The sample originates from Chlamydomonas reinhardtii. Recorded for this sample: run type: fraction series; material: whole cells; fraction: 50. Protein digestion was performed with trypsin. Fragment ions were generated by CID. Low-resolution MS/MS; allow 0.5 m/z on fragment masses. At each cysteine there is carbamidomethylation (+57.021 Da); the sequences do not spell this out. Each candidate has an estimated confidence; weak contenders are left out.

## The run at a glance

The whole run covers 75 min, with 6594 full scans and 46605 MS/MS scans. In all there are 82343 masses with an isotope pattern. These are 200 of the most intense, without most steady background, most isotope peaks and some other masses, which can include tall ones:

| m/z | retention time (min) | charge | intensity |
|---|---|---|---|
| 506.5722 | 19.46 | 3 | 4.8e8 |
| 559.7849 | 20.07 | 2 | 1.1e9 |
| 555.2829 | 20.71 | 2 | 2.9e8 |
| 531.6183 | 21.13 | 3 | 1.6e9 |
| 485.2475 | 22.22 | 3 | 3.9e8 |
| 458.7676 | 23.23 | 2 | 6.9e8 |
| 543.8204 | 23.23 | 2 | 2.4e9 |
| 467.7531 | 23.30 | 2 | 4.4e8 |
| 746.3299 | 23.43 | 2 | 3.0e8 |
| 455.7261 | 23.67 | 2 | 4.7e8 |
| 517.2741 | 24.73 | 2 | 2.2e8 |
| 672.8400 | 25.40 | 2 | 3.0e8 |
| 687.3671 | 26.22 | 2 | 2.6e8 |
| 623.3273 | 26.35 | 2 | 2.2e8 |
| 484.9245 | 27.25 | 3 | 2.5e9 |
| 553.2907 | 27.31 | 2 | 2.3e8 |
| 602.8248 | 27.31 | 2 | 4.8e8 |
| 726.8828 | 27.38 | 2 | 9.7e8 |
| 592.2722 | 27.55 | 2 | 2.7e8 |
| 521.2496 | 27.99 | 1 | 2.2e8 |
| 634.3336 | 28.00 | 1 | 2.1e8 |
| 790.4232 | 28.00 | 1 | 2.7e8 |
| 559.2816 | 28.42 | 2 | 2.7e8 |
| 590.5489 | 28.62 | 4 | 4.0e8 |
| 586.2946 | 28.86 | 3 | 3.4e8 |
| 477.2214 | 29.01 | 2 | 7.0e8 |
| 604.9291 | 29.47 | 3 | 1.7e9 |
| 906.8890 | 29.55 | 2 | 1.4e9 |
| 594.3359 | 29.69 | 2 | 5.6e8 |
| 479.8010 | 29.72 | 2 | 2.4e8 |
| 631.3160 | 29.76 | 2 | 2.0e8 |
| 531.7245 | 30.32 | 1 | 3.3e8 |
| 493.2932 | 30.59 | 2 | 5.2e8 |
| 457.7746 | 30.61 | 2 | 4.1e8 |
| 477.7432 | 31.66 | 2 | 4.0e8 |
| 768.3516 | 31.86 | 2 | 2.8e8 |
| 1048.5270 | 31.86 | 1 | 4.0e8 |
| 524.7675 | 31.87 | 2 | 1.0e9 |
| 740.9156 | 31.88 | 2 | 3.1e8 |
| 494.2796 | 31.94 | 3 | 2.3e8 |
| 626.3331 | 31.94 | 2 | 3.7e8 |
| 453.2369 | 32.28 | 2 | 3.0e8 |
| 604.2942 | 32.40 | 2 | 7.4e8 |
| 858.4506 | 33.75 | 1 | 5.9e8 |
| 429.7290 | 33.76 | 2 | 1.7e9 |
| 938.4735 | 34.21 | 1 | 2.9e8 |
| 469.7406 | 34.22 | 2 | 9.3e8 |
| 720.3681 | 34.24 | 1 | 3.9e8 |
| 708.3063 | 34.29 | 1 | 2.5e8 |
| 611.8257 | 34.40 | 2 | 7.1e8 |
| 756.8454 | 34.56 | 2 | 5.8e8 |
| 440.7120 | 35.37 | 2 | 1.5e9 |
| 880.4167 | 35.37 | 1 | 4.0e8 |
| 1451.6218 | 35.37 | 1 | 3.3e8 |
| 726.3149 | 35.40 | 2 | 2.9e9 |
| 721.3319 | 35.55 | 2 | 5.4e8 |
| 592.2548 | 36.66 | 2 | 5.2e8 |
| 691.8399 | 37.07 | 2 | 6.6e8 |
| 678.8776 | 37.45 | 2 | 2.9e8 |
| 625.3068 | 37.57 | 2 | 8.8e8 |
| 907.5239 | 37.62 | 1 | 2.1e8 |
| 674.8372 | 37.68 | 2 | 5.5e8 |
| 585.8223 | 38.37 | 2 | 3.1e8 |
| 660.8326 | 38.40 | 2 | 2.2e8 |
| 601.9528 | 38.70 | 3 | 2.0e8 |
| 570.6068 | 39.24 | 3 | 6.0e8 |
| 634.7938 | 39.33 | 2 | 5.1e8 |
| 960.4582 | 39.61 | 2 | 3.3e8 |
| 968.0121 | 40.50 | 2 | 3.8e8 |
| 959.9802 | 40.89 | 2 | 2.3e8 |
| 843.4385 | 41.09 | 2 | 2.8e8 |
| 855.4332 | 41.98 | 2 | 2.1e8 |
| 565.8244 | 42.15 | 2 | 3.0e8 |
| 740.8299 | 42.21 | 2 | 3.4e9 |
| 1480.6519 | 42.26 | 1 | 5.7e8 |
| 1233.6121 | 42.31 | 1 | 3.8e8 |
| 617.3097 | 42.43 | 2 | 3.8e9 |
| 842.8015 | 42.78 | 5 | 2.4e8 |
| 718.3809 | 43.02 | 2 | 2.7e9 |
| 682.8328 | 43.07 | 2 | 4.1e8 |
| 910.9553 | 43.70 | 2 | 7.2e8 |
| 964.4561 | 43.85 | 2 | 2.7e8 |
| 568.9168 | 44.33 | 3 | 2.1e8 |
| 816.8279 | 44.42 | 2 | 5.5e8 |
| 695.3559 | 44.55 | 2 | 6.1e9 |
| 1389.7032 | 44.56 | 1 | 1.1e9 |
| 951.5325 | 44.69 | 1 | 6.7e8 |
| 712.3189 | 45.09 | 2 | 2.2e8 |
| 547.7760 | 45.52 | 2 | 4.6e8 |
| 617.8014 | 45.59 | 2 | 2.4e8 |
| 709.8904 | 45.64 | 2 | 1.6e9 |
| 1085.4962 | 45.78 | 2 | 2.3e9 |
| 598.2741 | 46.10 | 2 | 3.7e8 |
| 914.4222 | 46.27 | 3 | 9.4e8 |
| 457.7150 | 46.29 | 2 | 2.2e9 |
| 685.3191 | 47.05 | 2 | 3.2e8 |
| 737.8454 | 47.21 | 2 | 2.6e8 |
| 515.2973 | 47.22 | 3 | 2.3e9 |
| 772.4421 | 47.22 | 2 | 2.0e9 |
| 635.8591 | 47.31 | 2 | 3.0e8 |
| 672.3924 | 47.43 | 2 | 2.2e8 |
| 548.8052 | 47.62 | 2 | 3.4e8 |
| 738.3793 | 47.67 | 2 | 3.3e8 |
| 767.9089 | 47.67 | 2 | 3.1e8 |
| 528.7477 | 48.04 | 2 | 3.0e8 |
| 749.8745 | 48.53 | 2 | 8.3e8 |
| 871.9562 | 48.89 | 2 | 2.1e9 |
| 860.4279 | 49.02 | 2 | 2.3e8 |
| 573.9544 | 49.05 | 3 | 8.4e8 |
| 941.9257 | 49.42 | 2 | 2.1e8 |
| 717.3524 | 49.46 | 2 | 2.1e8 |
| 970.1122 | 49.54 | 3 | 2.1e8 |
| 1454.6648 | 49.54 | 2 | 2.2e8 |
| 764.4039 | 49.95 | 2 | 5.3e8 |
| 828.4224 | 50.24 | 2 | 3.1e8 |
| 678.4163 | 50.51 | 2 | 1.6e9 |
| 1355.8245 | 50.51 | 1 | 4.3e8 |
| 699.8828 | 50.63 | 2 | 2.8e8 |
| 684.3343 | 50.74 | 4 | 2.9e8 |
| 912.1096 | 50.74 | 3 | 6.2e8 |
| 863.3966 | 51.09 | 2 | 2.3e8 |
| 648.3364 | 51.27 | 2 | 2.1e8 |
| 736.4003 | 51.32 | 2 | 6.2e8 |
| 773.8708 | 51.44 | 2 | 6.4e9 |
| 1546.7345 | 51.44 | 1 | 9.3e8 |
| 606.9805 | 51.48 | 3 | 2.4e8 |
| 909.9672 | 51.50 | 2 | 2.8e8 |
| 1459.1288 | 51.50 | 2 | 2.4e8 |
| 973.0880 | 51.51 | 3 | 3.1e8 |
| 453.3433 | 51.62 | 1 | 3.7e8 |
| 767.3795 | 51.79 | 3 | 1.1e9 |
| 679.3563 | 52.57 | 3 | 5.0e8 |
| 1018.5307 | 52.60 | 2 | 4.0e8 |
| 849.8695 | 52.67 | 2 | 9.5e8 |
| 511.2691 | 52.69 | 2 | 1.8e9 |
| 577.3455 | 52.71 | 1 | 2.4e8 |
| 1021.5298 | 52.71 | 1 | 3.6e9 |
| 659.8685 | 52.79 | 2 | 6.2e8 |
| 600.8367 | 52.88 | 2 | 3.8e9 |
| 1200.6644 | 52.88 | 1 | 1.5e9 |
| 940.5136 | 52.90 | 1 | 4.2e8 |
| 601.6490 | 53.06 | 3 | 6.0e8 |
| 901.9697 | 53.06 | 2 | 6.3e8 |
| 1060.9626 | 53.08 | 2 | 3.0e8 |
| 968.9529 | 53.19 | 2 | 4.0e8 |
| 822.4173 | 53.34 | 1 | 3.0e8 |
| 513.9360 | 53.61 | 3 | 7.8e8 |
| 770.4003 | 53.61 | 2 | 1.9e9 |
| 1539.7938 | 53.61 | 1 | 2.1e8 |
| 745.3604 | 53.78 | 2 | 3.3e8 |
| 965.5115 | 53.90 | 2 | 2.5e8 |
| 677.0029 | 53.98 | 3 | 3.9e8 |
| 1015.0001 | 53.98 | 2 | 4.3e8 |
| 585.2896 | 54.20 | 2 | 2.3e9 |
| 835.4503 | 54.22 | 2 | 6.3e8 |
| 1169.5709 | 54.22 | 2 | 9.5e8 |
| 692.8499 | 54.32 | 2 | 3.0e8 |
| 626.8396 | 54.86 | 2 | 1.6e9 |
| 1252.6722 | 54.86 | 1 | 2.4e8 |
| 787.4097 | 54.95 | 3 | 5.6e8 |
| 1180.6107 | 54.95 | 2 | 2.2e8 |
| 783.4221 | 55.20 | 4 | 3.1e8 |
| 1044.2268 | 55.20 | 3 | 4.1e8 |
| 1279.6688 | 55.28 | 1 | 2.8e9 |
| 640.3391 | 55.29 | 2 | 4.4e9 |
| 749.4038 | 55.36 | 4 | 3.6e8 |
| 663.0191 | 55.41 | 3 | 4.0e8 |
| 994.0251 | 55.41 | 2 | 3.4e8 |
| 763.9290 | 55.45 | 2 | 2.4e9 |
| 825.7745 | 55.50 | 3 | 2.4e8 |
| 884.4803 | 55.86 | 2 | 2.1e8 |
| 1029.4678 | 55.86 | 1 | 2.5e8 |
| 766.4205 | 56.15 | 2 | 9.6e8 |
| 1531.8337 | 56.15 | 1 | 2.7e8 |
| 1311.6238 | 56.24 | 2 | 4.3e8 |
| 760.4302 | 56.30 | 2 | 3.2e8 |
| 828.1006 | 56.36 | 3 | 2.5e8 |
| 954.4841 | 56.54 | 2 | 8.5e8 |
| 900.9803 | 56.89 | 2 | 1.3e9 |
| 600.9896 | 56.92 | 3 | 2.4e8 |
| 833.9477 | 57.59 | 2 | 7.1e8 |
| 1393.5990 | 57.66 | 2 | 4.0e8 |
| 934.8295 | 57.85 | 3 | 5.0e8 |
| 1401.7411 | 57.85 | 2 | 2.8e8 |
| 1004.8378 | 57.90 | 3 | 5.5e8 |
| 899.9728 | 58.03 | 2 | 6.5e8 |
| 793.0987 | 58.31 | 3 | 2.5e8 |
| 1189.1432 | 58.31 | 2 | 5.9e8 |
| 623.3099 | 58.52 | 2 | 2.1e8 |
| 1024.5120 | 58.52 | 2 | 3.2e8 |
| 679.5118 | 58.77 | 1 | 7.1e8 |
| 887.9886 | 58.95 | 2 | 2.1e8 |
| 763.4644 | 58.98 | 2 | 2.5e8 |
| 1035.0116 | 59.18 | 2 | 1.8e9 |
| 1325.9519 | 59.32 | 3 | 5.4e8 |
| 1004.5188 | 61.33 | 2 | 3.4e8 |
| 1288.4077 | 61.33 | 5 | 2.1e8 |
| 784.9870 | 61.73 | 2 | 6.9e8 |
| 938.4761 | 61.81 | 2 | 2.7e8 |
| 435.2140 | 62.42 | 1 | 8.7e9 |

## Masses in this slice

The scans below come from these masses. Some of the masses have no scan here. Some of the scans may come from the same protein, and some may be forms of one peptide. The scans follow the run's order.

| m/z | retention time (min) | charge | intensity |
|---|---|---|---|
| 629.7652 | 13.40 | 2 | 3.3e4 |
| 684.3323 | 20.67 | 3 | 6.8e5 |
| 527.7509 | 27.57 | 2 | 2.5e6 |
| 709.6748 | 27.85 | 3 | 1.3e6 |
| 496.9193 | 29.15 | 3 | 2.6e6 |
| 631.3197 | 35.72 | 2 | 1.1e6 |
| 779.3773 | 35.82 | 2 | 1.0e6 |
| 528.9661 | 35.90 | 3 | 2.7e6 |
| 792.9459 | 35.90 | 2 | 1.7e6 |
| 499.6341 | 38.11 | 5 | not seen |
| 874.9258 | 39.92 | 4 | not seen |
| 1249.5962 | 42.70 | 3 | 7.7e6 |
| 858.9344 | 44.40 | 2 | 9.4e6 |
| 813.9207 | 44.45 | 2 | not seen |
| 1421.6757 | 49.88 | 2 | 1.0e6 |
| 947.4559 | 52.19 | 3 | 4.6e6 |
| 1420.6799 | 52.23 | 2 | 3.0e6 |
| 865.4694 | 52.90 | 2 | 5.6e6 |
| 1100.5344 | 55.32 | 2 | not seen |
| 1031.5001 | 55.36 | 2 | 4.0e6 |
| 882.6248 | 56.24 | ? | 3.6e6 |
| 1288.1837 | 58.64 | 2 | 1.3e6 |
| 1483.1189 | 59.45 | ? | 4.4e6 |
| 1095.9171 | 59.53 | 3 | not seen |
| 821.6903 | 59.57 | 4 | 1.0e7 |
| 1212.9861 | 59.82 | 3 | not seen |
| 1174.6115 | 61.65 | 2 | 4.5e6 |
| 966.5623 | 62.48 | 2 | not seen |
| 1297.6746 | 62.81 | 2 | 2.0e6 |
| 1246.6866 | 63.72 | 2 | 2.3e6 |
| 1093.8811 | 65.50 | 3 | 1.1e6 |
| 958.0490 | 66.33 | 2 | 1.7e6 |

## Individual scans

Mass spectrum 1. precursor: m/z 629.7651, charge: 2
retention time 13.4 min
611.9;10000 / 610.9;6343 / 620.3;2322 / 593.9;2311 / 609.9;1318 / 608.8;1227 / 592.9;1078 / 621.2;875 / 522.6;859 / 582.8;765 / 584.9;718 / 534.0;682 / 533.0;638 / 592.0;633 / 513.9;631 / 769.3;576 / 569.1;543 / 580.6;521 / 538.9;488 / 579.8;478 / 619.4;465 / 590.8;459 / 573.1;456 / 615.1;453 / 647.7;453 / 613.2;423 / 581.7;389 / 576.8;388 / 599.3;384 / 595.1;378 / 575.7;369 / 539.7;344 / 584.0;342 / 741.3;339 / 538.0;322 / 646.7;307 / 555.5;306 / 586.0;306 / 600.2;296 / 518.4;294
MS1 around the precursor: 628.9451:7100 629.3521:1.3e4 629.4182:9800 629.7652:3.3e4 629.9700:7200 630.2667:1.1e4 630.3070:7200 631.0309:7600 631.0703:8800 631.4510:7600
Assignment: unidentified

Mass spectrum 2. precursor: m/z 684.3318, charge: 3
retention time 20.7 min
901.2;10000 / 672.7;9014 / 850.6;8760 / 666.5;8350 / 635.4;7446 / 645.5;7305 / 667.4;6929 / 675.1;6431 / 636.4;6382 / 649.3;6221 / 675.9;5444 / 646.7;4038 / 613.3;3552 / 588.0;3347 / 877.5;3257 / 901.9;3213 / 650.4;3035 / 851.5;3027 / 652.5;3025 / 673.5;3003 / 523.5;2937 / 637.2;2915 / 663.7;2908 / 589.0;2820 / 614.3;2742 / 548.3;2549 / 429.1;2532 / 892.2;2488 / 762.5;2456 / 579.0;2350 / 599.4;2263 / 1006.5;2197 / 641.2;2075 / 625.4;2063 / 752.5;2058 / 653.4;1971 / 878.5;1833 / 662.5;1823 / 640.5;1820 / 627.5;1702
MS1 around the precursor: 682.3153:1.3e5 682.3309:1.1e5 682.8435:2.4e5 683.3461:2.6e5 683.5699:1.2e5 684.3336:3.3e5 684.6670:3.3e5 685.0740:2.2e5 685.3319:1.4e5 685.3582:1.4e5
Assignment: LHTHLAENEEDITYTHK
Match probability: 99%
Protein: Amidohydrolase-related domain-containing protein (CHLRE_16g679150v5, A8J3T4)
Matched peaks: 901.2 is y15^2+, 850.6 is y14^2+, 645.5 is b11^2+, 649.3 is y5, 588.0 is b10^2+, 877.5 is y7, 650.4 is y5 isotope, 523.5 is b9^2+, 548.3 is y4, 892.2 is y15-H2O^2+, 762.5 is y6, 579.0 is b10-H2O^2+, 1006.5 is y8, 625.4 is y10^2+, 752.5 is b13^2+, 878.5 is y7 isotope

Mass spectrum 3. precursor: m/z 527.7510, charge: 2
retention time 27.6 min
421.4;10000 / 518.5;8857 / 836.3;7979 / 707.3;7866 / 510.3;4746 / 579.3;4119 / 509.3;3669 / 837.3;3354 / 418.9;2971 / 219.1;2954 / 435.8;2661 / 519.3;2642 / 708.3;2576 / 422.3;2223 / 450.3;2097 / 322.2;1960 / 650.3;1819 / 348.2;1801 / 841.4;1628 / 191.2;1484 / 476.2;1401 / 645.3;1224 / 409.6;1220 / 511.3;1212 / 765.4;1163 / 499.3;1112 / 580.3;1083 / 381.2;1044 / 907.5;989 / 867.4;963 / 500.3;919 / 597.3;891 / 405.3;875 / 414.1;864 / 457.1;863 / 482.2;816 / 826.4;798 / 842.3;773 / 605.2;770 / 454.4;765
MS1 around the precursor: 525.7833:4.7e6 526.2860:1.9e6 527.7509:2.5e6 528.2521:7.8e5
Assignment: FAEGAEQFR
Match probability: 99%
Protein: Uncharacterized protein (CHLRE_12g508350v5, A0A2K3D2Q8)
Matched peaks: 518.5 is p-H2O^2+, 836.3 is y7, 707.3 is y6, 579.3 is y4, 837.3 is y7 isotope, 418.9 is y7^2+, 219.1 is b2, 708.3 is y6 isotope, 450.3 is y3, 322.2 is y2, 650.3 is y5, 348.2 is b3, 191.2 is a2, 476.2 is b5, 580.3 is y4 isotope, 907.5 is y8, 605.2 is b6, 454.4 is y8^2+

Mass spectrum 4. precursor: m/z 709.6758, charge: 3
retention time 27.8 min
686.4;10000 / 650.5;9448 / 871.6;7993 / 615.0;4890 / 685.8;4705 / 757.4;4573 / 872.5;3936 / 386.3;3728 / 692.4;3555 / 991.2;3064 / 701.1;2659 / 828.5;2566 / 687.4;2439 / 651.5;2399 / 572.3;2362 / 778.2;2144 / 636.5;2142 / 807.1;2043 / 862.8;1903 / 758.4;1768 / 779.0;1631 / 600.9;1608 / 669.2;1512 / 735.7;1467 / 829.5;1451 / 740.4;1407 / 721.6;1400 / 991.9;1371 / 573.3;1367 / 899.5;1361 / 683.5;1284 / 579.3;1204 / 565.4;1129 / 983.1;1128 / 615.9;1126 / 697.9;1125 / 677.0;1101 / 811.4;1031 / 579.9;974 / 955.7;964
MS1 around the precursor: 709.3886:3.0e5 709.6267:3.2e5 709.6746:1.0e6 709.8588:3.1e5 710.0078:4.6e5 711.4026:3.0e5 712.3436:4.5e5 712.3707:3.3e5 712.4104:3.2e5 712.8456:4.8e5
Assignment: AVAGVHDSAYDAAAAANGEPAAK
Match probability: 99%
Protein: Asparagine synthetase [glutamine-hydrolyzing] (CHLRE_01g004300v5, A8JG07)
Matched peaks: 686.4 is y7, 650.5 is b14^2+, 871.6 is b19^2+, 615.0 is b13^2+, 685.8 is b15^2+, 757.4 is y8, 386.3 is y4, 991.2 is b22^2+, 828.5 is y9, 687.4 is y7 isotope, 572.3 is y6, 807.1 is b18^2+, 758.4 is y8 isotope, 829.5 is y9 isotope, 740.4 is y8-NH3, 721.6 is b16^2+, 899.5 is y10, 579.3 is b12^2+ or y13^2+, 677.0 is b15-H2O^2+, 811.4 is y9-NH3, 955.7 is b21^2+

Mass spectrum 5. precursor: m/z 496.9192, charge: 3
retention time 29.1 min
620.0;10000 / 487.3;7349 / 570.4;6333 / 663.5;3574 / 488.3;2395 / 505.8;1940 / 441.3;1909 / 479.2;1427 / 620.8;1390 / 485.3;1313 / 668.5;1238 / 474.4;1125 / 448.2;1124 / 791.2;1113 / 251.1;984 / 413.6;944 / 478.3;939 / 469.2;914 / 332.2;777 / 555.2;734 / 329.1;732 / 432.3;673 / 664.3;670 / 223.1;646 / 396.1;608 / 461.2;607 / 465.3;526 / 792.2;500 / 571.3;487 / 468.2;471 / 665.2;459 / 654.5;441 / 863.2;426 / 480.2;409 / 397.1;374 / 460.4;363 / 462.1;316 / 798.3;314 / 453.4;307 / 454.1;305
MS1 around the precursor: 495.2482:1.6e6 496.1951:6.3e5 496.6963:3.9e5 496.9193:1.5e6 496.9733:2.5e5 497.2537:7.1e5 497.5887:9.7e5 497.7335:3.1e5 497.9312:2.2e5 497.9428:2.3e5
Assignment: YSVEEGRLPEGPR
Match probability: 99%
Protein: NADP-dependent oxidoreductase domain-containing protein (CHLRE_04g216350v5, A0A2K3DTP5)
Matched peaks: 620.0 is y11^2+, 570.4 is y10^2+, 663.5 is y12^2+, 505.8 is y9^2+, 441.3 is y8^2+, 479.2 is b4, 668.5 is y6, 251.1 is b2, 413.6 is y11^3+, 332.2 is b3-H2O, 555.2 is y5, 329.1 is y3, 223.1 is a2, 461.2 is b4-H2O, 480.2 is b4 isotope

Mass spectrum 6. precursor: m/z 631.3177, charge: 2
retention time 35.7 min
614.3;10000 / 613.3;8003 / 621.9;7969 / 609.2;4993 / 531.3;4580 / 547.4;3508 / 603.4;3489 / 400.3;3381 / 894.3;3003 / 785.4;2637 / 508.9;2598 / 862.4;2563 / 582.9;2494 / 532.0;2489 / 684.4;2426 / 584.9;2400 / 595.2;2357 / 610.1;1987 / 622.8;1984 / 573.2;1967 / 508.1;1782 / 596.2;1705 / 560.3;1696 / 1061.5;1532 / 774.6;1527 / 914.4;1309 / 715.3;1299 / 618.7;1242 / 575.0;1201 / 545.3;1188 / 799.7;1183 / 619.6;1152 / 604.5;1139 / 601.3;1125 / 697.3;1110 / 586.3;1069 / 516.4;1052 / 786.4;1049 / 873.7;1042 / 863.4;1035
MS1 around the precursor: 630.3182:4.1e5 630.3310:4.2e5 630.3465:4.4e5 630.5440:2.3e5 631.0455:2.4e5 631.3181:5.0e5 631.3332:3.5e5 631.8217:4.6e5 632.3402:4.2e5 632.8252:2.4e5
Assignment: SIFETHFPQR
Match probability: 99%
Protein: Asparagine synthetase [glutamine-hydrolyzing] (CHLRE_01g004300v5, A8JG07)
Matched peaks: 621.9 is p-H2O^2+, 531.3 is y8^2+, 547.4 is y4, 400.3 is y3, 785.4 is y6, 862.4 is b7, 684.4 is y5, 560.3 is b5-H2O, 1061.5 is y8, 914.4 is y7, 715.3 is b6, 697.3 is b6-H2O, 786.4 is y6 isotope, 863.4 is b7 isotope

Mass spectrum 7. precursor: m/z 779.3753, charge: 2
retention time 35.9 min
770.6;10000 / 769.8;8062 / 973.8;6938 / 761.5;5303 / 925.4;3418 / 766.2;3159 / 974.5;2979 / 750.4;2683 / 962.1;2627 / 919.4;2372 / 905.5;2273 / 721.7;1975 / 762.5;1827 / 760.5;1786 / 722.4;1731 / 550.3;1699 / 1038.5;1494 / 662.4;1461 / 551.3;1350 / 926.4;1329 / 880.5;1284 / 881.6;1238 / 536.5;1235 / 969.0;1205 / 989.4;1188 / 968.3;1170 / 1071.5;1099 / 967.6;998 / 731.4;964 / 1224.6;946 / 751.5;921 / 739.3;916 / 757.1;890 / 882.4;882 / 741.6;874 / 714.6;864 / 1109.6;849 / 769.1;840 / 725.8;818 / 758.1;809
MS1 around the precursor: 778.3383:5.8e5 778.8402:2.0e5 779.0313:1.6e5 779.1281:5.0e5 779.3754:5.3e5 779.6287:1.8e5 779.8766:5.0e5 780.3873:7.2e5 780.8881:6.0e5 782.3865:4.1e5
Assignment: AYVDALGEDADKYK
Match probability: 90%
Protein: Uncharacterized protein (CHLRE_13g562850v5, A8HR79)
Matched peaks: 770.6 is p-H2O^2+, 925.4 is y8, 722.4 is y6-NH3, 1038.5 is y9, 662.4 is y12^2+ or a7, 926.4 is y8 isotope, 1224.6 is y11, 739.3 is y6, 1109.6 is y10

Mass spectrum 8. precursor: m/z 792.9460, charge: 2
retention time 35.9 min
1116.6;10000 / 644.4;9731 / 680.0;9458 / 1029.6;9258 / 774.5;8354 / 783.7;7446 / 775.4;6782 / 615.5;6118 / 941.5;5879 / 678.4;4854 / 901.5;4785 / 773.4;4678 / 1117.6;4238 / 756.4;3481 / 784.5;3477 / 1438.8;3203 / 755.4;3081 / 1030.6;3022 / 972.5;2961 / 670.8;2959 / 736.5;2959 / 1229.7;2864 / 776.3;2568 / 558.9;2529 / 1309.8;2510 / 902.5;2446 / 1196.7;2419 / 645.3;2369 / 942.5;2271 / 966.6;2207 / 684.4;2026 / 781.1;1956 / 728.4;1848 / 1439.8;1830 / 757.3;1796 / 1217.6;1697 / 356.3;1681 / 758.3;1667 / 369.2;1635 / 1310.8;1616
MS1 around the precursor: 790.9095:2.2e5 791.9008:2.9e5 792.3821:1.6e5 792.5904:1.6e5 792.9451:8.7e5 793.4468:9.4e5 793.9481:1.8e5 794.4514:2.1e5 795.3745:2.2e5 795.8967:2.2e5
Assignment: LLELSGAKEPSALEK
Match probability: 99%
Protein: Uncharacterized protein (CHLRE_13g562850v5, A8HR79)
Matched peaks: 1116.6 is y11, 644.4 is y6, 680.0 is y13^2+, 1029.6 is y10, 783.7 is p-H2O^2+, 615.5 is y12^2+, 941.5 is b9, 901.5 is y8, 773.4 is y7, 1117.6 is y11 isotope, 756.4 is y7-NH3, 1438.8 is b14, 1030.6 is y10 isotope, 972.5 is y9, 670.8 is y13-H2O^2+, 736.5 is y14^2+, 1229.7 is y12, 558.9 is y11^2+, 1309.8 is b13, 902.5 is y8 isotope, 1196.7 is b12, 645.3 is y6 isotope, 942.5 is b9 isotope, 684.4 is b7, 1439.8 is b14 isotope, 757.3 is y7-NH3 isotope, 356.3 is b3, 1310.8 is b13 isotope

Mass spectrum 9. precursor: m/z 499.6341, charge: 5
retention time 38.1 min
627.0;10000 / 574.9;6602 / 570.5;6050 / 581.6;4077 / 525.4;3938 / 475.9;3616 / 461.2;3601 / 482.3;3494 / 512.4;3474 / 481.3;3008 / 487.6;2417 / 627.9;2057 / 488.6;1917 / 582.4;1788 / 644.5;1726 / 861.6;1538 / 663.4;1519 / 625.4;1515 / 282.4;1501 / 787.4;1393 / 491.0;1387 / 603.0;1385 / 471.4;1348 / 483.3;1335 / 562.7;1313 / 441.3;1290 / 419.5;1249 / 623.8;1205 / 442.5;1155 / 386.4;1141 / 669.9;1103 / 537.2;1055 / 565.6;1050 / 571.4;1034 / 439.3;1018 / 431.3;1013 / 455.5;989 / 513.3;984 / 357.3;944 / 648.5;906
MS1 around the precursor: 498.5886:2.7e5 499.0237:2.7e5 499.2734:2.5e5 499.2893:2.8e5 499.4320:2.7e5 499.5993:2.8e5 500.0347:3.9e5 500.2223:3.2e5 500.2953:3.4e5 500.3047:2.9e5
Assignment: HRGPDWSGMHQFGNNFLAHER via the M+1 peak
Match probability: 85%
Could also be: something unlisted 15%
Protein: Asparagine synthetase [glutamine-hydrolyzing] (CHLRE_01g004300v5, A8JG07)
Matched peaks: 574.9 is b15^3+, 581.6 is b10^2+, 512.4 is y4, 861.6 is b15^2+, 625.4 is y5, 282.4 is b5^2+, 603.0 is y10^2+, 441.3 is y3, 623.8 is b16^3+, 431.3 is b4-NH3, 513.3 is y4 isotope

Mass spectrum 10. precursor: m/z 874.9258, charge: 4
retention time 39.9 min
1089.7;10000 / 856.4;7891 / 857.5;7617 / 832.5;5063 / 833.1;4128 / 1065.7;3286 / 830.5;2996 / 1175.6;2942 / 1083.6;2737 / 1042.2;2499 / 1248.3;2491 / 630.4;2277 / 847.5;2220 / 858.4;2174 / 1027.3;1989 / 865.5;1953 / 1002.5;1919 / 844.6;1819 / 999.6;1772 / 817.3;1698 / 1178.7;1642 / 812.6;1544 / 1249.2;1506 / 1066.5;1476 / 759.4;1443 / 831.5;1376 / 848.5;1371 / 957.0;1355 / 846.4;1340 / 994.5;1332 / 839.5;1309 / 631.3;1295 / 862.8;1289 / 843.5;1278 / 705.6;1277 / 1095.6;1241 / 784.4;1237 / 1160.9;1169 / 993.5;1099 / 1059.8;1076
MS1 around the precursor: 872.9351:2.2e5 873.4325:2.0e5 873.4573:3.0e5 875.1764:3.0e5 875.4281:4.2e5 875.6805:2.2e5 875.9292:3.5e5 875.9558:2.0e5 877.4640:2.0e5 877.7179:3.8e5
Assignment: unassigned

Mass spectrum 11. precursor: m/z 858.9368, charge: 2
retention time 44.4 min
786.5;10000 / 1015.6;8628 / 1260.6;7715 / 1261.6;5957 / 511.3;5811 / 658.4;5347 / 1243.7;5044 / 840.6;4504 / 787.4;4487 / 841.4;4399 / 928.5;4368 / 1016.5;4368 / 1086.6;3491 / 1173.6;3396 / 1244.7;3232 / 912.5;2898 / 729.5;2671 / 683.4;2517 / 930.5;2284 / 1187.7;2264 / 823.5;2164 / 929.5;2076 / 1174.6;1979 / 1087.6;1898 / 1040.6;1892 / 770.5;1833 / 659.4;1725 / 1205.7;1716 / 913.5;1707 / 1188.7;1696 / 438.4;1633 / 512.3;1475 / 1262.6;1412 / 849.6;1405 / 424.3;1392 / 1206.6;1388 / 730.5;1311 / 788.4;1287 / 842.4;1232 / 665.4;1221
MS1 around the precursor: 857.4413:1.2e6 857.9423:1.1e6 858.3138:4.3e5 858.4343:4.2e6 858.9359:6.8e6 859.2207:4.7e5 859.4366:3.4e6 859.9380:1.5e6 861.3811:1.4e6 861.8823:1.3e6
Assignment: ALASISSASAAGAFSYNK via the M+1 peak
Match probability: 99%
Protein: Uncharacterized protein (CHLRE_13g562850v5, A8HR79)
Matched peaks: 786.5 is y7, 1015.6 is y10, 1260.6 is y13, 1261.6 is y13 isotope, 511.3 is y4, 658.4 is y5, 787.4 is y7 isotope, 928.5 is y9, 1016.5 is y10 isotope, 1086.6 is y11, 1173.6 is y12, 912.5 is b11-H2O, 729.5 is y6, 683.4 is b8-H2O, 930.5 is b11, 1187.7 is b14-H2O, 929.5 is y9 isotope, 1174.6 is y12 isotope, 1087.6 is y11 isotope, 1040.6 is b13-H2O, 770.5 is b9-H2O, 659.4 is y5 isotope, 1205.7 is b14, 913.5 is b11-H2O isotope, 1188.7 is b14-H2O isotope, 438.4 is b5-H2O, 512.3 is y4 isotope, 849.6 is p-H2O^2+, 424.3 is y3, 1206.6 is b14 isotope, 730.5 is y6 isotope

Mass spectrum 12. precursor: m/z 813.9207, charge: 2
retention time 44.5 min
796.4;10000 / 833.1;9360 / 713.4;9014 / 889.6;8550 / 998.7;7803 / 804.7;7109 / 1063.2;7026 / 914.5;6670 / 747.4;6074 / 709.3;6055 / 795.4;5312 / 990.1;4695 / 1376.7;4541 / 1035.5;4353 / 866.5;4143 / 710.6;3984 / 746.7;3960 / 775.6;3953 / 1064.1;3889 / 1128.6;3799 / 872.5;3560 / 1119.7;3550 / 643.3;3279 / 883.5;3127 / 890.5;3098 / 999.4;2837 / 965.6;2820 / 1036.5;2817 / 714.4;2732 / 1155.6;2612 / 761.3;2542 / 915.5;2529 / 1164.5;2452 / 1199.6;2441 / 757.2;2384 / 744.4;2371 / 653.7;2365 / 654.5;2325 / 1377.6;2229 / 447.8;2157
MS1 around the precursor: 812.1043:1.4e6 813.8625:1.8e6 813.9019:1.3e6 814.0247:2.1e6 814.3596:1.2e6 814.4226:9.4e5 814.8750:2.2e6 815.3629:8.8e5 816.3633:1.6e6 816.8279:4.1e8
Assignment: LHSFCVGLPGSPDLK
Match probability: 90%
Protein: Asparagine synthetase [glutamine-hydrolyzing] (CHLRE_01g004300v5, A8JG07)
Matched peaks: 713.4 is y7, 804.7 is p-H2O^2+, 914.5 is b8, 1376.7 is y13, 883.5 is y9, 965.6 is y10-NH3, 714.4 is y7 isotope, 1155.6 is b11, 915.5 is b8 isotope, 757.2 is y14^2+, 744.4 is b6, 1377.6 is y13 isotope

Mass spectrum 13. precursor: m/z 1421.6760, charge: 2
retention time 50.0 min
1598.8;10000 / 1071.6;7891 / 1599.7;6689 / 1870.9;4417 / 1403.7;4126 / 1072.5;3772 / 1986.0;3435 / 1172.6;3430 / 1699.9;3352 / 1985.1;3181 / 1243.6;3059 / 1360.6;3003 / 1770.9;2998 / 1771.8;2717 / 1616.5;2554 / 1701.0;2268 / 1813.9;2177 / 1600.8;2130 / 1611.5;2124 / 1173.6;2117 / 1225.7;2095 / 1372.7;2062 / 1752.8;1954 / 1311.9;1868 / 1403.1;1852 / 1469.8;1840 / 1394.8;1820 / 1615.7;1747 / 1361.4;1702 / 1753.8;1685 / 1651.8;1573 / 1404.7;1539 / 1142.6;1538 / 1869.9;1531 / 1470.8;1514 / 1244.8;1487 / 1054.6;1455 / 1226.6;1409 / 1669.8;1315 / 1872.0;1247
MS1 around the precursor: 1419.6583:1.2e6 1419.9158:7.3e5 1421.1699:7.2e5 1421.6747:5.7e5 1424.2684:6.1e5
Assignment: DASALEQAAN(+0.98)GLTPESLTPNADGNEVQK via the M+1 peak
Match probability: 90%
Protein: Uncharacterized protein (CHLRE_13g562850v5, A8HR79)
Matched peaks: 1598.8 is y15, 1071.6 is y10, 1599.7 is y15 isotope, 1072.5 is y10 isotope, 1986.0 is y19 isotope, 1172.6 is y11, 1699.9 is y16, 1985.1 is y19, 1243.6 is b13, 1770.9 is b18, 1771.8 is b18 isotope, 1701.0 is y16 isotope, 1173.6 is y11 isotope, 1225.7 is b13-H2O, 1372.7 is y13, 1752.8 is b18-H2O, 1469.8 is b15, 1651.8 is b17-H2O, 1142.6 is b12, 1869.9 is y18, 1470.8 is b15 isotope, 1244.8 is b13 isotope, 1054.6 is y10-NH3, 1669.8 is b17

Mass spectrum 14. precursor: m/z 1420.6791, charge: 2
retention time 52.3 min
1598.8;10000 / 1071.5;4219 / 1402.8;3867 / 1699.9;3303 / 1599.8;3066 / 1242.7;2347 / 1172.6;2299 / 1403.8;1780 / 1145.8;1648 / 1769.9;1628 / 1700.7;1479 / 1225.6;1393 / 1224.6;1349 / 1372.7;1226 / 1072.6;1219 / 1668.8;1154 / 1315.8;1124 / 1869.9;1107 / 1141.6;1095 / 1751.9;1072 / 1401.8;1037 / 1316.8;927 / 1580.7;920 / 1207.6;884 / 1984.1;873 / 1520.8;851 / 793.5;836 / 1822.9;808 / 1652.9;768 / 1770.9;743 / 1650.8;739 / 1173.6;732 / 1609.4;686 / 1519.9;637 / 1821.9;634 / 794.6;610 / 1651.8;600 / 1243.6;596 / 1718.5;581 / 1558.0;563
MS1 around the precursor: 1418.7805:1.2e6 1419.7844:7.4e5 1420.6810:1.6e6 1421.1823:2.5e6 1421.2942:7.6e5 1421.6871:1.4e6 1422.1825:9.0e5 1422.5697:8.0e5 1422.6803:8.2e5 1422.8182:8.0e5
Assignment: DASALEQAANGLTPESLTPNADGNEVQK
Match probability: 90%
Protein: Uncharacterized protein (CHLRE_13g562850v5, A8HR79)
Matched peaks: 1598.8 is y15, 1071.5 is y10, 1699.9 is y16, 1599.8 is y15 isotope, 1242.7 is b13, 1172.6 is y11, 1769.9 is b18, 1700.7 is y16 isotope, 1225.6 is b13-NH3, 1224.6 is b13-H2O, 1372.7 is y13, 1072.6 is y10 isotope, 1668.8 is b17, 1869.9 is y18, 1141.6 is b12, 1751.9 is b18-H2O, 1580.7 is y15-H2O, 1984.1 is y19, 1770.9 is b18 isotope, 1650.8 is b17-H2O, 1173.6 is y11 isotope, 1243.6 is b13 isotope

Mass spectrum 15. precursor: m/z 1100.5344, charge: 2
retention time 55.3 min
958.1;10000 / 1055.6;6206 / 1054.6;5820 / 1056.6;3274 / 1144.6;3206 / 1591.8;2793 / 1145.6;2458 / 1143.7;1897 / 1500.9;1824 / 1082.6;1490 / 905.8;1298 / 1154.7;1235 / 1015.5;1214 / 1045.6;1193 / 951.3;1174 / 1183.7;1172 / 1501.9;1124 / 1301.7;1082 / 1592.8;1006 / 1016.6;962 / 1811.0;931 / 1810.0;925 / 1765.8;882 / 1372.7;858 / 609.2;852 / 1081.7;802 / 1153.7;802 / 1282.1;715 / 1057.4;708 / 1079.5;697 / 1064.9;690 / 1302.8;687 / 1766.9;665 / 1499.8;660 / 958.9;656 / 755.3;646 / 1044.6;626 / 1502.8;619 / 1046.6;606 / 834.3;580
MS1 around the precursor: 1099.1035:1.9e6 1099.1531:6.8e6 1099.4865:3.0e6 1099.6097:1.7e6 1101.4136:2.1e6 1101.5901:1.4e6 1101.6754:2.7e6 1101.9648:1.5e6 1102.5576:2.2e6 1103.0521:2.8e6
Assignment: WMRPDAELGGAASSAGPVAEAR via the M+1 peak
Match probability: 30%
Could also be: GGIAPDSVVEEEPAILADMER via the M+2 peak 10%; something unlisted 60%
More than one peptide fits the precursor and some of the fragments.
Matched peaks, taking the likeliest candidate: 1143.7 is y13, 1500.9 is b15, 1015.5 is y11, 1183.7 is y14-NH3, 1501.9 is b15 isotope, 1016.6 is y11 isotope

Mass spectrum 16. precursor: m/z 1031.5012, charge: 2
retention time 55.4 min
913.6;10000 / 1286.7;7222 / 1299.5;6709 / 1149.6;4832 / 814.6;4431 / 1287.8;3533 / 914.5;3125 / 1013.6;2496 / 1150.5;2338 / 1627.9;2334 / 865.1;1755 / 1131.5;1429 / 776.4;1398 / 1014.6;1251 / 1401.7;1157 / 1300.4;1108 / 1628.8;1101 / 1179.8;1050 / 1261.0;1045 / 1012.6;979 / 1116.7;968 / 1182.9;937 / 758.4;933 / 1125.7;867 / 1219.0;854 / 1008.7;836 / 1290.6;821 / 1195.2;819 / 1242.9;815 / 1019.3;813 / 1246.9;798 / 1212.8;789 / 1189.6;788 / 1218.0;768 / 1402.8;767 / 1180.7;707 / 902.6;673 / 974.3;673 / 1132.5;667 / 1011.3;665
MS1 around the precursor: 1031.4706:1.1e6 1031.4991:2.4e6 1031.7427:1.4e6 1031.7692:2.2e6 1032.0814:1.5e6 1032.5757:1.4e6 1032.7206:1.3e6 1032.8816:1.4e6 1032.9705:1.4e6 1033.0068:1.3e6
Assignment: AFDTPEDPYLPNEVLWR
Match probability: 90%
Protein: Asparagine synthetase [glutamine-hydrolyzing] (CHLRE_01g004300v5, A8JG07)
Matched peaks: 913.6 is y7, 1286.7 is y10, 1149.6 is b10, 814.6 is y13^2+, 1287.8 is y10 isotope, 914.5 is y7 isotope, 1150.5 is b10 isotope, 1627.9 is y13, 865.1 is y14^2+, 1131.5 is b10-H2O, 776.4 is b7, 1401.7 is y11, 1628.8 is y13 isotope, 758.4 is b7-H2O, 1008.7 is y8-H2O, 1189.6 is y9, 1402.8 is y11 isotope, 1132.5 is b10-H2O isotope

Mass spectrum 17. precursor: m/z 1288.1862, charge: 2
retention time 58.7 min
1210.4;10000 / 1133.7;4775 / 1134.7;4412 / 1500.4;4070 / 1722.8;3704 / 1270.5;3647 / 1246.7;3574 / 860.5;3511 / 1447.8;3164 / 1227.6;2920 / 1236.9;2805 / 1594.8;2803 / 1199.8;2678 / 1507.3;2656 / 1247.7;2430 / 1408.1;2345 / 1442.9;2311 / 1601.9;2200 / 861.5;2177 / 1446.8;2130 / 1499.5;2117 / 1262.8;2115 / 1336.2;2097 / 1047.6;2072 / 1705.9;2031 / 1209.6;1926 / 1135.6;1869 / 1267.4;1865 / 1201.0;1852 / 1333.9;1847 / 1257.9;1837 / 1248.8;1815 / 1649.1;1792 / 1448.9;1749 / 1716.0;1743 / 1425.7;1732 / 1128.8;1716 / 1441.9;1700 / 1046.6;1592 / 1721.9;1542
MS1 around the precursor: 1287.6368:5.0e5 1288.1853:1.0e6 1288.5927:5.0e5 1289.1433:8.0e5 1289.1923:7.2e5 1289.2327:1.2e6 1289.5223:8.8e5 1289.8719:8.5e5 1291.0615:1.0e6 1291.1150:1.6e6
Assignment: GVPLSSAQIQFSLLSWGTAQQDLK via the M+1 peak
Match probability: 85%
Could also be: something unlisted 15%
Protein: NADP-dependent oxidoreductase domain-containing protein (CHLRE_04g216350v5, A0A2K3DTP5)
Matched peaks: 1133.7 is y10, 1246.7 is y11, 860.5 is y8, 1247.7 is y11 isotope, 861.5 is y8 isotope, 1446.8 is y13, 1128.8 is b11, 1441.9 is b14, 1046.6 is y9, 1721.9 is y15

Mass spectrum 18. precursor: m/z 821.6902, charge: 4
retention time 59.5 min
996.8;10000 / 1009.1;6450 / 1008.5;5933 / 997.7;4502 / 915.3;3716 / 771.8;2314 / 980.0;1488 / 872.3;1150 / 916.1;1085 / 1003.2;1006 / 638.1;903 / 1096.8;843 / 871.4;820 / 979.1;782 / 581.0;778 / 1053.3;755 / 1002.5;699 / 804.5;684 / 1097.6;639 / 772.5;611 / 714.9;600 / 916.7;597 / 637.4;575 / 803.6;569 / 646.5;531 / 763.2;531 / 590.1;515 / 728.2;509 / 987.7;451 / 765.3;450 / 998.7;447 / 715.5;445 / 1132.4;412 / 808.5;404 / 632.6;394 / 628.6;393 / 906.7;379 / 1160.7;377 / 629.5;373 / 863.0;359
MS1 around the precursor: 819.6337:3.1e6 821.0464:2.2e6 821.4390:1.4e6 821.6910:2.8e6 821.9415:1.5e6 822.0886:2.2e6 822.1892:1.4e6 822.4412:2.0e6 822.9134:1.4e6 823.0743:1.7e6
Assignment: FLSGYNKPIASIYSTVLQELLVQQHFMR via the M+1 peak
Match probability: 85%
Could also be: something unlisted 15%
Protein: Uncharacterized protein (CHLRE_13g562850v5, A8HR79)
Matched peaks: 996.8 is y16^2+, 1008.5 is y26^3+, 915.3 is y15^2+, 771.8 is b14^2+ or y12^2+, 1096.8 is y18^2+, 871.4 is y14^2+ or b16^2+, 1053.3 is y17^2+, 1132.4 is y19^2+

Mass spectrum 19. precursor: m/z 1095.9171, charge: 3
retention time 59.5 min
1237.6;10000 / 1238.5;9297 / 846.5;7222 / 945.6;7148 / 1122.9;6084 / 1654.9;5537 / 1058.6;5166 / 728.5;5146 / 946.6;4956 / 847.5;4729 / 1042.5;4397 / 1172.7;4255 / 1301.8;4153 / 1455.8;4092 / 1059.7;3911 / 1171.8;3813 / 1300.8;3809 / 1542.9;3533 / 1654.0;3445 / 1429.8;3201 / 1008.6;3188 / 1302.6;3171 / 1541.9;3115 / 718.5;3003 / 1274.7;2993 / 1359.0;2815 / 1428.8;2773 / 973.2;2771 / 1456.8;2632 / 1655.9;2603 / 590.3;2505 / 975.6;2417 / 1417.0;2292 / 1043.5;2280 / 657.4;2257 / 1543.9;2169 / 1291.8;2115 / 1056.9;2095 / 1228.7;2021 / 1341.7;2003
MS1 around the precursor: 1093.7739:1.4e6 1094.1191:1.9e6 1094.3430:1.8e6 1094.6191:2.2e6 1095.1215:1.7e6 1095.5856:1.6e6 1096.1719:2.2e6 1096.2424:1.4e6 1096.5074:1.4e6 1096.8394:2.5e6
Assignment: FLSGYNKPIASIYSTVLQ(+0.98)ELLVQQHFMR via the M+2 peak
Match probability: 40%
Could also be: FLSGYNKPIASIYSTVLQELLVQ(+0.98)QHFMR via the M+2 peak 20%; FLSGYNKPIASIYSTVLQELLVQQHFMR via the M+3 peak 15%; FLSGYN(+0.98)KPIASIYSTVLQELLVQQHFMR via the M+2 peak 10%; something unlisted 15%
The extra dalton could be deamidation or an isotope peak.
Protein: Uncharacterized protein (CHLRE_13g562850v5, A8HR79)
Matched peaks, taking the likeliest candidate: 1237.6 is y21^2+, 846.5 is y6, 945.6 is y7, 1058.6 is y8, 946.6 is y7 isotope, 847.5 is y6 isotope, 1301.8 is y22^2+, 1059.7 is y8 isotope, 1171.8 is y9, 1300.8 is y10, 1542.9 is y12, 1429.8 is y11, 1008.6 is y26^3+, 1541.9 is b14, 718.5 is y5, 1274.7 is b12-NH3 or b23-H2O^2+, 1359.0 is y23^2+, 590.3 is y4, 1543.9 is y12 isotope, 1291.8 is b12, 1228.7 is y21-H2O^2+

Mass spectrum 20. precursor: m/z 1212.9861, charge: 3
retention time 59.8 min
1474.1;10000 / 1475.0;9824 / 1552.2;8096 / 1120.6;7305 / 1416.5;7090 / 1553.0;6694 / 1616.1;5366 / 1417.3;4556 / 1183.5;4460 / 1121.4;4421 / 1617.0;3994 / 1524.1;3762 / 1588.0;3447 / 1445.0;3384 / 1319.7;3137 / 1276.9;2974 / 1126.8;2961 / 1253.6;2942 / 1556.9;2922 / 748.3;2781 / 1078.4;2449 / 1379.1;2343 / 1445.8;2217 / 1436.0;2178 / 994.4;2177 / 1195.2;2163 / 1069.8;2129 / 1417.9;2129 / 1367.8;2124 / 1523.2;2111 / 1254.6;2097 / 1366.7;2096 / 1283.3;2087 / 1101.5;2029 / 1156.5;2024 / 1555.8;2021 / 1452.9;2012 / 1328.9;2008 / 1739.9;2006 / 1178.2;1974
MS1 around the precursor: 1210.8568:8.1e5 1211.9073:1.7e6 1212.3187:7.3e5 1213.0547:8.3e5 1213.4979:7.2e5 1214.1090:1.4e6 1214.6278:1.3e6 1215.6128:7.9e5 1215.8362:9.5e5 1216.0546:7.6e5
Assignment: VAYAGAGVDPVASLLLCAPTSGVVN(+0.98)WSIIDGHVVVK via the M+1 peak
Match probability: 55%
Could also be: VAYAGAGVDPVASLLLCAPTSGVVNWSIIDGHVVVK via the M+2 peak 35%
The extra dalton could be deamidation or an isotope peak.
Protein: Amidohydrolase-related domain-containing protein (CHLRE_16g679150v5, A8J3T4)
Matched peaks, taking the likeliest candidate: 1474.1 is y28^2+, 1552.2 is y30^2+, 1416.5 is y27^2+, 1616.1 is y32^2+, 1183.5 is y22^2+, 1524.1 is y29^2+, 1588.0 is y31^2+, 1276.9 is b26-H2O^2+, 1126.8 is y21^2+, 1253.6 is b14-H2O, 1069.8 is y20^2+, 1367.8 is y12, 1254.6 is b14-H2O isotope, 1366.7 is b15-H2O, 1283.3 is y24^2+

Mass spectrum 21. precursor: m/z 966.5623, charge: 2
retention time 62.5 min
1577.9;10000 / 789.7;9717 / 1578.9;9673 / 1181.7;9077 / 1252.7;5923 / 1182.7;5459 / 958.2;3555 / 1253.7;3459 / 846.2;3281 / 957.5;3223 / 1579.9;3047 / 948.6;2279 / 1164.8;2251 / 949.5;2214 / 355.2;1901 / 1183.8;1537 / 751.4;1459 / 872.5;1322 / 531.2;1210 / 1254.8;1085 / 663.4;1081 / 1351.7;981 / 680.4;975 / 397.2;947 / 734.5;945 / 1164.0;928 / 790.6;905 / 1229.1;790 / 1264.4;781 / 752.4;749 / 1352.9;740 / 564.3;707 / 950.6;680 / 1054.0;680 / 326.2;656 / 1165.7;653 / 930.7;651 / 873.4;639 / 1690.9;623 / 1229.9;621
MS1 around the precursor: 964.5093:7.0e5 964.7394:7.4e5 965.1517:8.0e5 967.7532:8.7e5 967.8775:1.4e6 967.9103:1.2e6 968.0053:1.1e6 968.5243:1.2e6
Assignment: QLLPEVAPLVELVGEVAR
Match probability: 90%
Protein: NADP-dependent oxidoreductase domain-containing protein (CHLRE_04g216350v5, A0A2K3DTP5)
Matched peaks: 1577.9 is y15, 789.7 is y15^2+, 1578.9 is y15 isotope, 1181.7 is y11, 1252.7 is y12, 1182.7 is y11 isotope, 1253.7 is y12 isotope, 846.2 is y16^2+, 957.5 is p-H2O^2+, 355.2 is b3, 751.4 is b7, 872.5 is y8, 531.2 is y5, 663.4 is b6-NH3, 1351.7 is y13, 680.4 is b6, 734.5 is b7-NH3, 752.4 is b7 isotope, 1352.9 is y13 isotope, 564.3 is b5-NH3, 873.4 is y8 isotope, 1690.9 is y16

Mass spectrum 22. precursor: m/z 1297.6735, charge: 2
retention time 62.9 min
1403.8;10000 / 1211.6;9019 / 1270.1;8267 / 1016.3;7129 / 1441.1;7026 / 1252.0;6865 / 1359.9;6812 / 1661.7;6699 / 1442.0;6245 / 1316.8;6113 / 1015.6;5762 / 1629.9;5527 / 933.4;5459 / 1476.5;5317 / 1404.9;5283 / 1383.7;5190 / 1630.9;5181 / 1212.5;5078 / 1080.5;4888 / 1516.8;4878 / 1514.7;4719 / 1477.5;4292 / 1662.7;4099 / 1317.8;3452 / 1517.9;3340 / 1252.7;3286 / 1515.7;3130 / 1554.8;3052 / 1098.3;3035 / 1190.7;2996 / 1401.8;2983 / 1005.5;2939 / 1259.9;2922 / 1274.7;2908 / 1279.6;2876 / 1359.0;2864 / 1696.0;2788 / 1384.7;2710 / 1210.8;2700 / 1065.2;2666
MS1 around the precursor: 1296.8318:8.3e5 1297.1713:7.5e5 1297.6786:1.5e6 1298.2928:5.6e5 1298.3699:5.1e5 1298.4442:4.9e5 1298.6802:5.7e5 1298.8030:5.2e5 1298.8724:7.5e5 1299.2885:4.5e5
Assignment: MMSDVPFGVLLSGGLDSSLVASIAAR via the M+1 peak
Match probability: 90%
Protein: Asparagine synthetase [glutamine-hydrolyzing] (CHLRE_01g004300v5, A8JG07)
Matched peaks: 1403.8 is y15, 1316.8 is y14, 1015.6 is y21^2+, 1629.9 is y17, 1404.9 is y15 isotope, 1630.9 is y17 isotope, 1516.8 is y16, 1317.8 is y14 isotope, 1517.9 is y16 isotope, 1190.7 is b11, 1259.9 is y13, 1065.2 is y22^2+

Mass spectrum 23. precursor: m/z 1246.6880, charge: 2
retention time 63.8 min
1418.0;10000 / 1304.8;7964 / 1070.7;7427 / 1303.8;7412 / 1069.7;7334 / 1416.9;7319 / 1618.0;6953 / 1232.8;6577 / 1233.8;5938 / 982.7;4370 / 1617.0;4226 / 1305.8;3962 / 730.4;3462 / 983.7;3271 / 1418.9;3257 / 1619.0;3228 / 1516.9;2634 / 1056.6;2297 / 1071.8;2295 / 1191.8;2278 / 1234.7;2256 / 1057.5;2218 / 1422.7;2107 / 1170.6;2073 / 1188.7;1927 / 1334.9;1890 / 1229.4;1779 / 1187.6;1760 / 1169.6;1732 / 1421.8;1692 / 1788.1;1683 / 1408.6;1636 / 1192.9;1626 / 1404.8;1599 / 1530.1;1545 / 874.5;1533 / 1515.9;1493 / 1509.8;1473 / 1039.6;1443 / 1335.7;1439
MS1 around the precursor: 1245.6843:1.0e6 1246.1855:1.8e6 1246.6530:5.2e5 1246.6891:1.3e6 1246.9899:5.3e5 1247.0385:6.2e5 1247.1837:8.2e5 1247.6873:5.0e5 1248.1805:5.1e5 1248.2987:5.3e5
Assignment: SLCDDLGITVIAYSPLALGILTGK via the M+2 peak
Match probability: 90%
Protein: NADP-dependent oxidoreductase domain-containing protein (CHLRE_04g216350v5, A0A2K3DTP5)
Matched peaks: 1303.8 is y13, 1069.7 is y11, 1416.9 is y14, 1232.8 is y12, 1233.8 is y12 isotope, 982.7 is y10, 1617.0 is y16, 983.7 is y10 isotope, 1056.6 is b10-H2O, 1170.6 is b11-NH3, 1187.6 is b11, 1169.6 is b11-H2O, 1421.8 is b13, 874.5 is b8, 1515.9 is y15

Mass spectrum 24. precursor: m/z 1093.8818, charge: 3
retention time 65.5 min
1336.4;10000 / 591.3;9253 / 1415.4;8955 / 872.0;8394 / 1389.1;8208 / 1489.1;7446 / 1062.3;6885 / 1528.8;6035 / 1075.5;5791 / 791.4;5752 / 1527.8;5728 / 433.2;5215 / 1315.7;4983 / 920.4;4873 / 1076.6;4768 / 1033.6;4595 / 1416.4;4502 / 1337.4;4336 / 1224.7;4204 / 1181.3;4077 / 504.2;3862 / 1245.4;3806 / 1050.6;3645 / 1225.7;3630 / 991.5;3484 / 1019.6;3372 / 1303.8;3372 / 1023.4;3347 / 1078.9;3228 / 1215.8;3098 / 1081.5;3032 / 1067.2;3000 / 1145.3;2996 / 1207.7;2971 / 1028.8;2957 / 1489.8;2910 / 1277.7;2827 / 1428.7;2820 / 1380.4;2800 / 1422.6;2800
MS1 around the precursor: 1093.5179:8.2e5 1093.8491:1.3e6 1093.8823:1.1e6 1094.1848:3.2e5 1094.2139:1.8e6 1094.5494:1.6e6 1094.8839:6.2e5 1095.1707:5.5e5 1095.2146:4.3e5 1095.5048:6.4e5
Assignment: NYQYNPIFALGFVSVYEQILESLSAEER
Match probability: 90%
Protein: Uncharacterized protein (CHLRE_13g562850v5, A8HR79)
Matched peaks: 1336.4 is b23-H2O^2+, 591.3 is y5, 1415.4 is b25-H2O^2+, 1389.1 is b24^2+, 1489.1 is b26^2+, 1528.8 is b13 isotope, 791.4 is y7, 1527.8 is b13, 433.2 is y3, 920.4 is y8, 1033.6 is y9, 1224.7 is b10, 504.2 is y4, 1245.4 is b21^2+, 1225.7 is b10 isotope, 1023.4 is b8-NH3, 1207.7 is b10-NH3, 1028.8 is y18^2+, 1428.7 is b12

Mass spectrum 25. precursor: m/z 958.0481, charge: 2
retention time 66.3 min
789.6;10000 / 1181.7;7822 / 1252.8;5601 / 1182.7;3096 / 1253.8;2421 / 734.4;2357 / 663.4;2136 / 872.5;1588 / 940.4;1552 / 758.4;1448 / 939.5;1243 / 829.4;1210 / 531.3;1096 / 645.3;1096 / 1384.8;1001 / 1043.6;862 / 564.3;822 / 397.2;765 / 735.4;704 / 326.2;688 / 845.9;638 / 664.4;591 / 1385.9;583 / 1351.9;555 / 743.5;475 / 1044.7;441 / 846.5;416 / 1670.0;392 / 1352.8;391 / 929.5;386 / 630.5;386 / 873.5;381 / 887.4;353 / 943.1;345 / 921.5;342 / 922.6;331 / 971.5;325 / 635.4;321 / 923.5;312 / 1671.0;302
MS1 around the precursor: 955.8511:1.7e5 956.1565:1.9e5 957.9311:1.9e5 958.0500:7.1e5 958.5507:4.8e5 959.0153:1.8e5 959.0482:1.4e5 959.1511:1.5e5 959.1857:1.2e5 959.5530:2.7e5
Relative to scan 21, this peptide measures about 17.03 Da lighter. The peaks in common include scan 21's y5, y8, y11, y12, y13 and y15^2+. Shifted by that mass: that scan's b6 to 663.4, b7 to 734.4.
Assignment: (-17.03)-QLLPEVAPLVELVGEVAR
Match probability: 99%
Protein: NADP-dependent oxidoreductase domain-containing protein (CHLRE_04g216350v5, A0A2K3DTP5)
Matched peaks: 789.6 is y15^2+, 1181.7 is y11, 1252.8 is y12, 1182.7 is y11 isotope, 1253.8 is y12 isotope, 734.4 is b7, 663.4 is b6, 872.5 is y8, 531.3 is y5, 645.3 is b6-H2O, 1384.8 is b13, 1043.6 is b10, 564.3 is b5, 735.4 is b7 isotope, 664.4 is b6 isotope, 1385.9 is b13 isotope, 1351.9 is y13, 743.5 is y7, 1044.7 is b10 isotope, 1670.0 is b16, 1352.8 is y13 isotope, 630.5 is y6, 873.5 is y8 isotope, 971.5 is y9, 635.4 is a6, 1671.0 is b16 isotope

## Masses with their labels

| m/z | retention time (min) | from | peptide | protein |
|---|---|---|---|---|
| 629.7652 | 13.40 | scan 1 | not assigned | - |
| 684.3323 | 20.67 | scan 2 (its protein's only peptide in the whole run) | LHTHLAENEEDITYTHK | Amidohydrolase-related domain-containing protein (A8J3T4) (rests on one peptide) |
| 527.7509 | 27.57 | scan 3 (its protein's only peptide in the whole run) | FAEGAEQFR | Uncharacterized protein (A0A2K3D2Q8) (rests on one peptide) |
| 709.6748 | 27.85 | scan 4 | AVAGVHDSAYDAAAAANGEPAAK | Asparagine synthetase [glutamine-hydrolyzing] (A8JG07) |
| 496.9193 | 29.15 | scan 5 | YSVEEGRLPEGPR | NADP-dependent oxidoreductase domain-containing protein (A0A2K3DTP5) |
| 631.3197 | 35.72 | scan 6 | SIFETHFPQR | Asparagine synthetase [glutamine-hydrolyzing] (A8JG07) |
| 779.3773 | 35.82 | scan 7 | AYVDALGEDADKYK | Uncharacterized protein (A8HR79) |
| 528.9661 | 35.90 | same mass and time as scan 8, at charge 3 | LLELSGAKEPSALEK | Uncharacterized protein (A8HR79) |
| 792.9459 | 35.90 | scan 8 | LLELSGAKEPSALEK | Uncharacterized protein (A8HR79) |
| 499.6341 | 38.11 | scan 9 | HRGPDWSGMHQFGNNFLAHER via the M+1 peak | Asparagine synthetase [glutamine-hydrolyzing] (A8JG07) |
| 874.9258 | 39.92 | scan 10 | not assigned | - |
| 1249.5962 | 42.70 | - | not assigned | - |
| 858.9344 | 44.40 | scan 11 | ALASISSASAAGAFSYNK via the M+1 peak | Uncharacterized protein (A8HR79) |
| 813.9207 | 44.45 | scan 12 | LHSFCVGLPGSPDLK | Asparagine synthetase [glutamine-hydrolyzing] (A8JG07) |
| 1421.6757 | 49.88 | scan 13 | DASALEQAAN(+0.98)GLTPESLTPNADGNEVQK via the M+1 peak | Uncharacterized protein (A8HR79) |
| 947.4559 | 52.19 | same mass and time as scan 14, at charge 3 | DASALEQAANGLTPESLTPNADGNEVQK | Uncharacterized protein (A8HR79) |
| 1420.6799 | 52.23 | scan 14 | DASALEQAANGLTPESLTPNADGNEVQK | Uncharacterized protein (A8HR79) |
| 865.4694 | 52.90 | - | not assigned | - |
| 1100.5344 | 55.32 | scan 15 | WMRPDAELGGAASSAGPVAEAR via the M+1 peak (only a guess) | - |
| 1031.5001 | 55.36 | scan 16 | AFDTPEDPYLPNEVLWR | Asparagine synthetase [glutamine-hydrolyzing] (A8JG07) |
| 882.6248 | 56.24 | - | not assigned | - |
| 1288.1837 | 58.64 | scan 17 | GVPLSSAQIQFSLLSWGTAQQDLK via the M+1 peak | NADP-dependent oxidoreductase domain-containing protein (A0A2K3DTP5) |
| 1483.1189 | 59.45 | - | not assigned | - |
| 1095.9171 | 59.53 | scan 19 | FLSGYNKPIASIYSTVLQ(+0.98)ELLVQQHFMR via the M+2 peak (uncertain) | Uncharacterized protein (A8HR79) |
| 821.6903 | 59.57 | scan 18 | FLSGYNKPIASIYSTVLQELLVQQHFMR via the M+1 peak | Uncharacterized protein (A8HR79) |
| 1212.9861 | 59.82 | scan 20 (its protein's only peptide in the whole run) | VAYAGAGVDPVASLLLCAPTSGVVN(+0.98)WSIIDGHVVVK via the M+1 peak (uncertain) | Amidohydrolase-related domain-containing protein (A8J3T4) (rests on one peptide) |
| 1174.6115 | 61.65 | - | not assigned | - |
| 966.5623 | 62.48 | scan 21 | QLLPEVAPLVELVGEVAR | NADP-dependent oxidoreductase domain-containing protein (A0A2K3DTP5) |
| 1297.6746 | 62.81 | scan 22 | MMSDVPFGVLLSGGLDSSLVASIAAR via the M+1 peak | Asparagine synthetase [glutamine-hydrolyzing] (A8JG07) |
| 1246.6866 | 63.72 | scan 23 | SLCDDLGITVIAYSPLALGILTGK via the M+2 peak | NADP-dependent oxidoreductase domain-containing protein (A0A2K3DTP5) |
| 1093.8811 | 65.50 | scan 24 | NYQYNPIFALGFVSVYEQILESLSAEER | Uncharacterized protein (A8HR79) |
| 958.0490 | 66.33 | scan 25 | (-17.03)-QLLPEVAPLVELVGEVAR | NADP-dependent oxidoreductase domain-containing protein (A0A2K3DTP5) |

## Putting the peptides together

- Scans 2 and 20: 2 peptides of Amidohydrolase-related domain-containing protein (CHLRE_16g679150v5, A8J3T4). These scans cover residues 243-259 and 407-442 of its 492 residues.
- Scans 4, 6, 9, 12, 16 and 22: 6 peptides of Asparagine synthetase [glutamine-hydrolyzing] (CHLRE_01g004300v5, A8JG07). These scans cover residues 30-50, 232-257, 269-283, 439-455, 507-516 and 552-574 of its 578 residues.
- Scans 5, 17, 21, 23 and 25: 4 peptides of NADP-dependent oxidoreductase domain-containing protein (CHLRE_04g216350v5, A0A2K3DTP5). These scans cover residues 166-226 and 232-249 of its 318 residues.
- Scans 7, 8, 11, 13, 14, 18, 19 and 24: 6 peptides of Uncharacterized protein (CHLRE_13g562850v5, A8HR79). These scans cover residues 52-79, 83-110, 116-129, 131-176 and 185-199 of its 266 residues.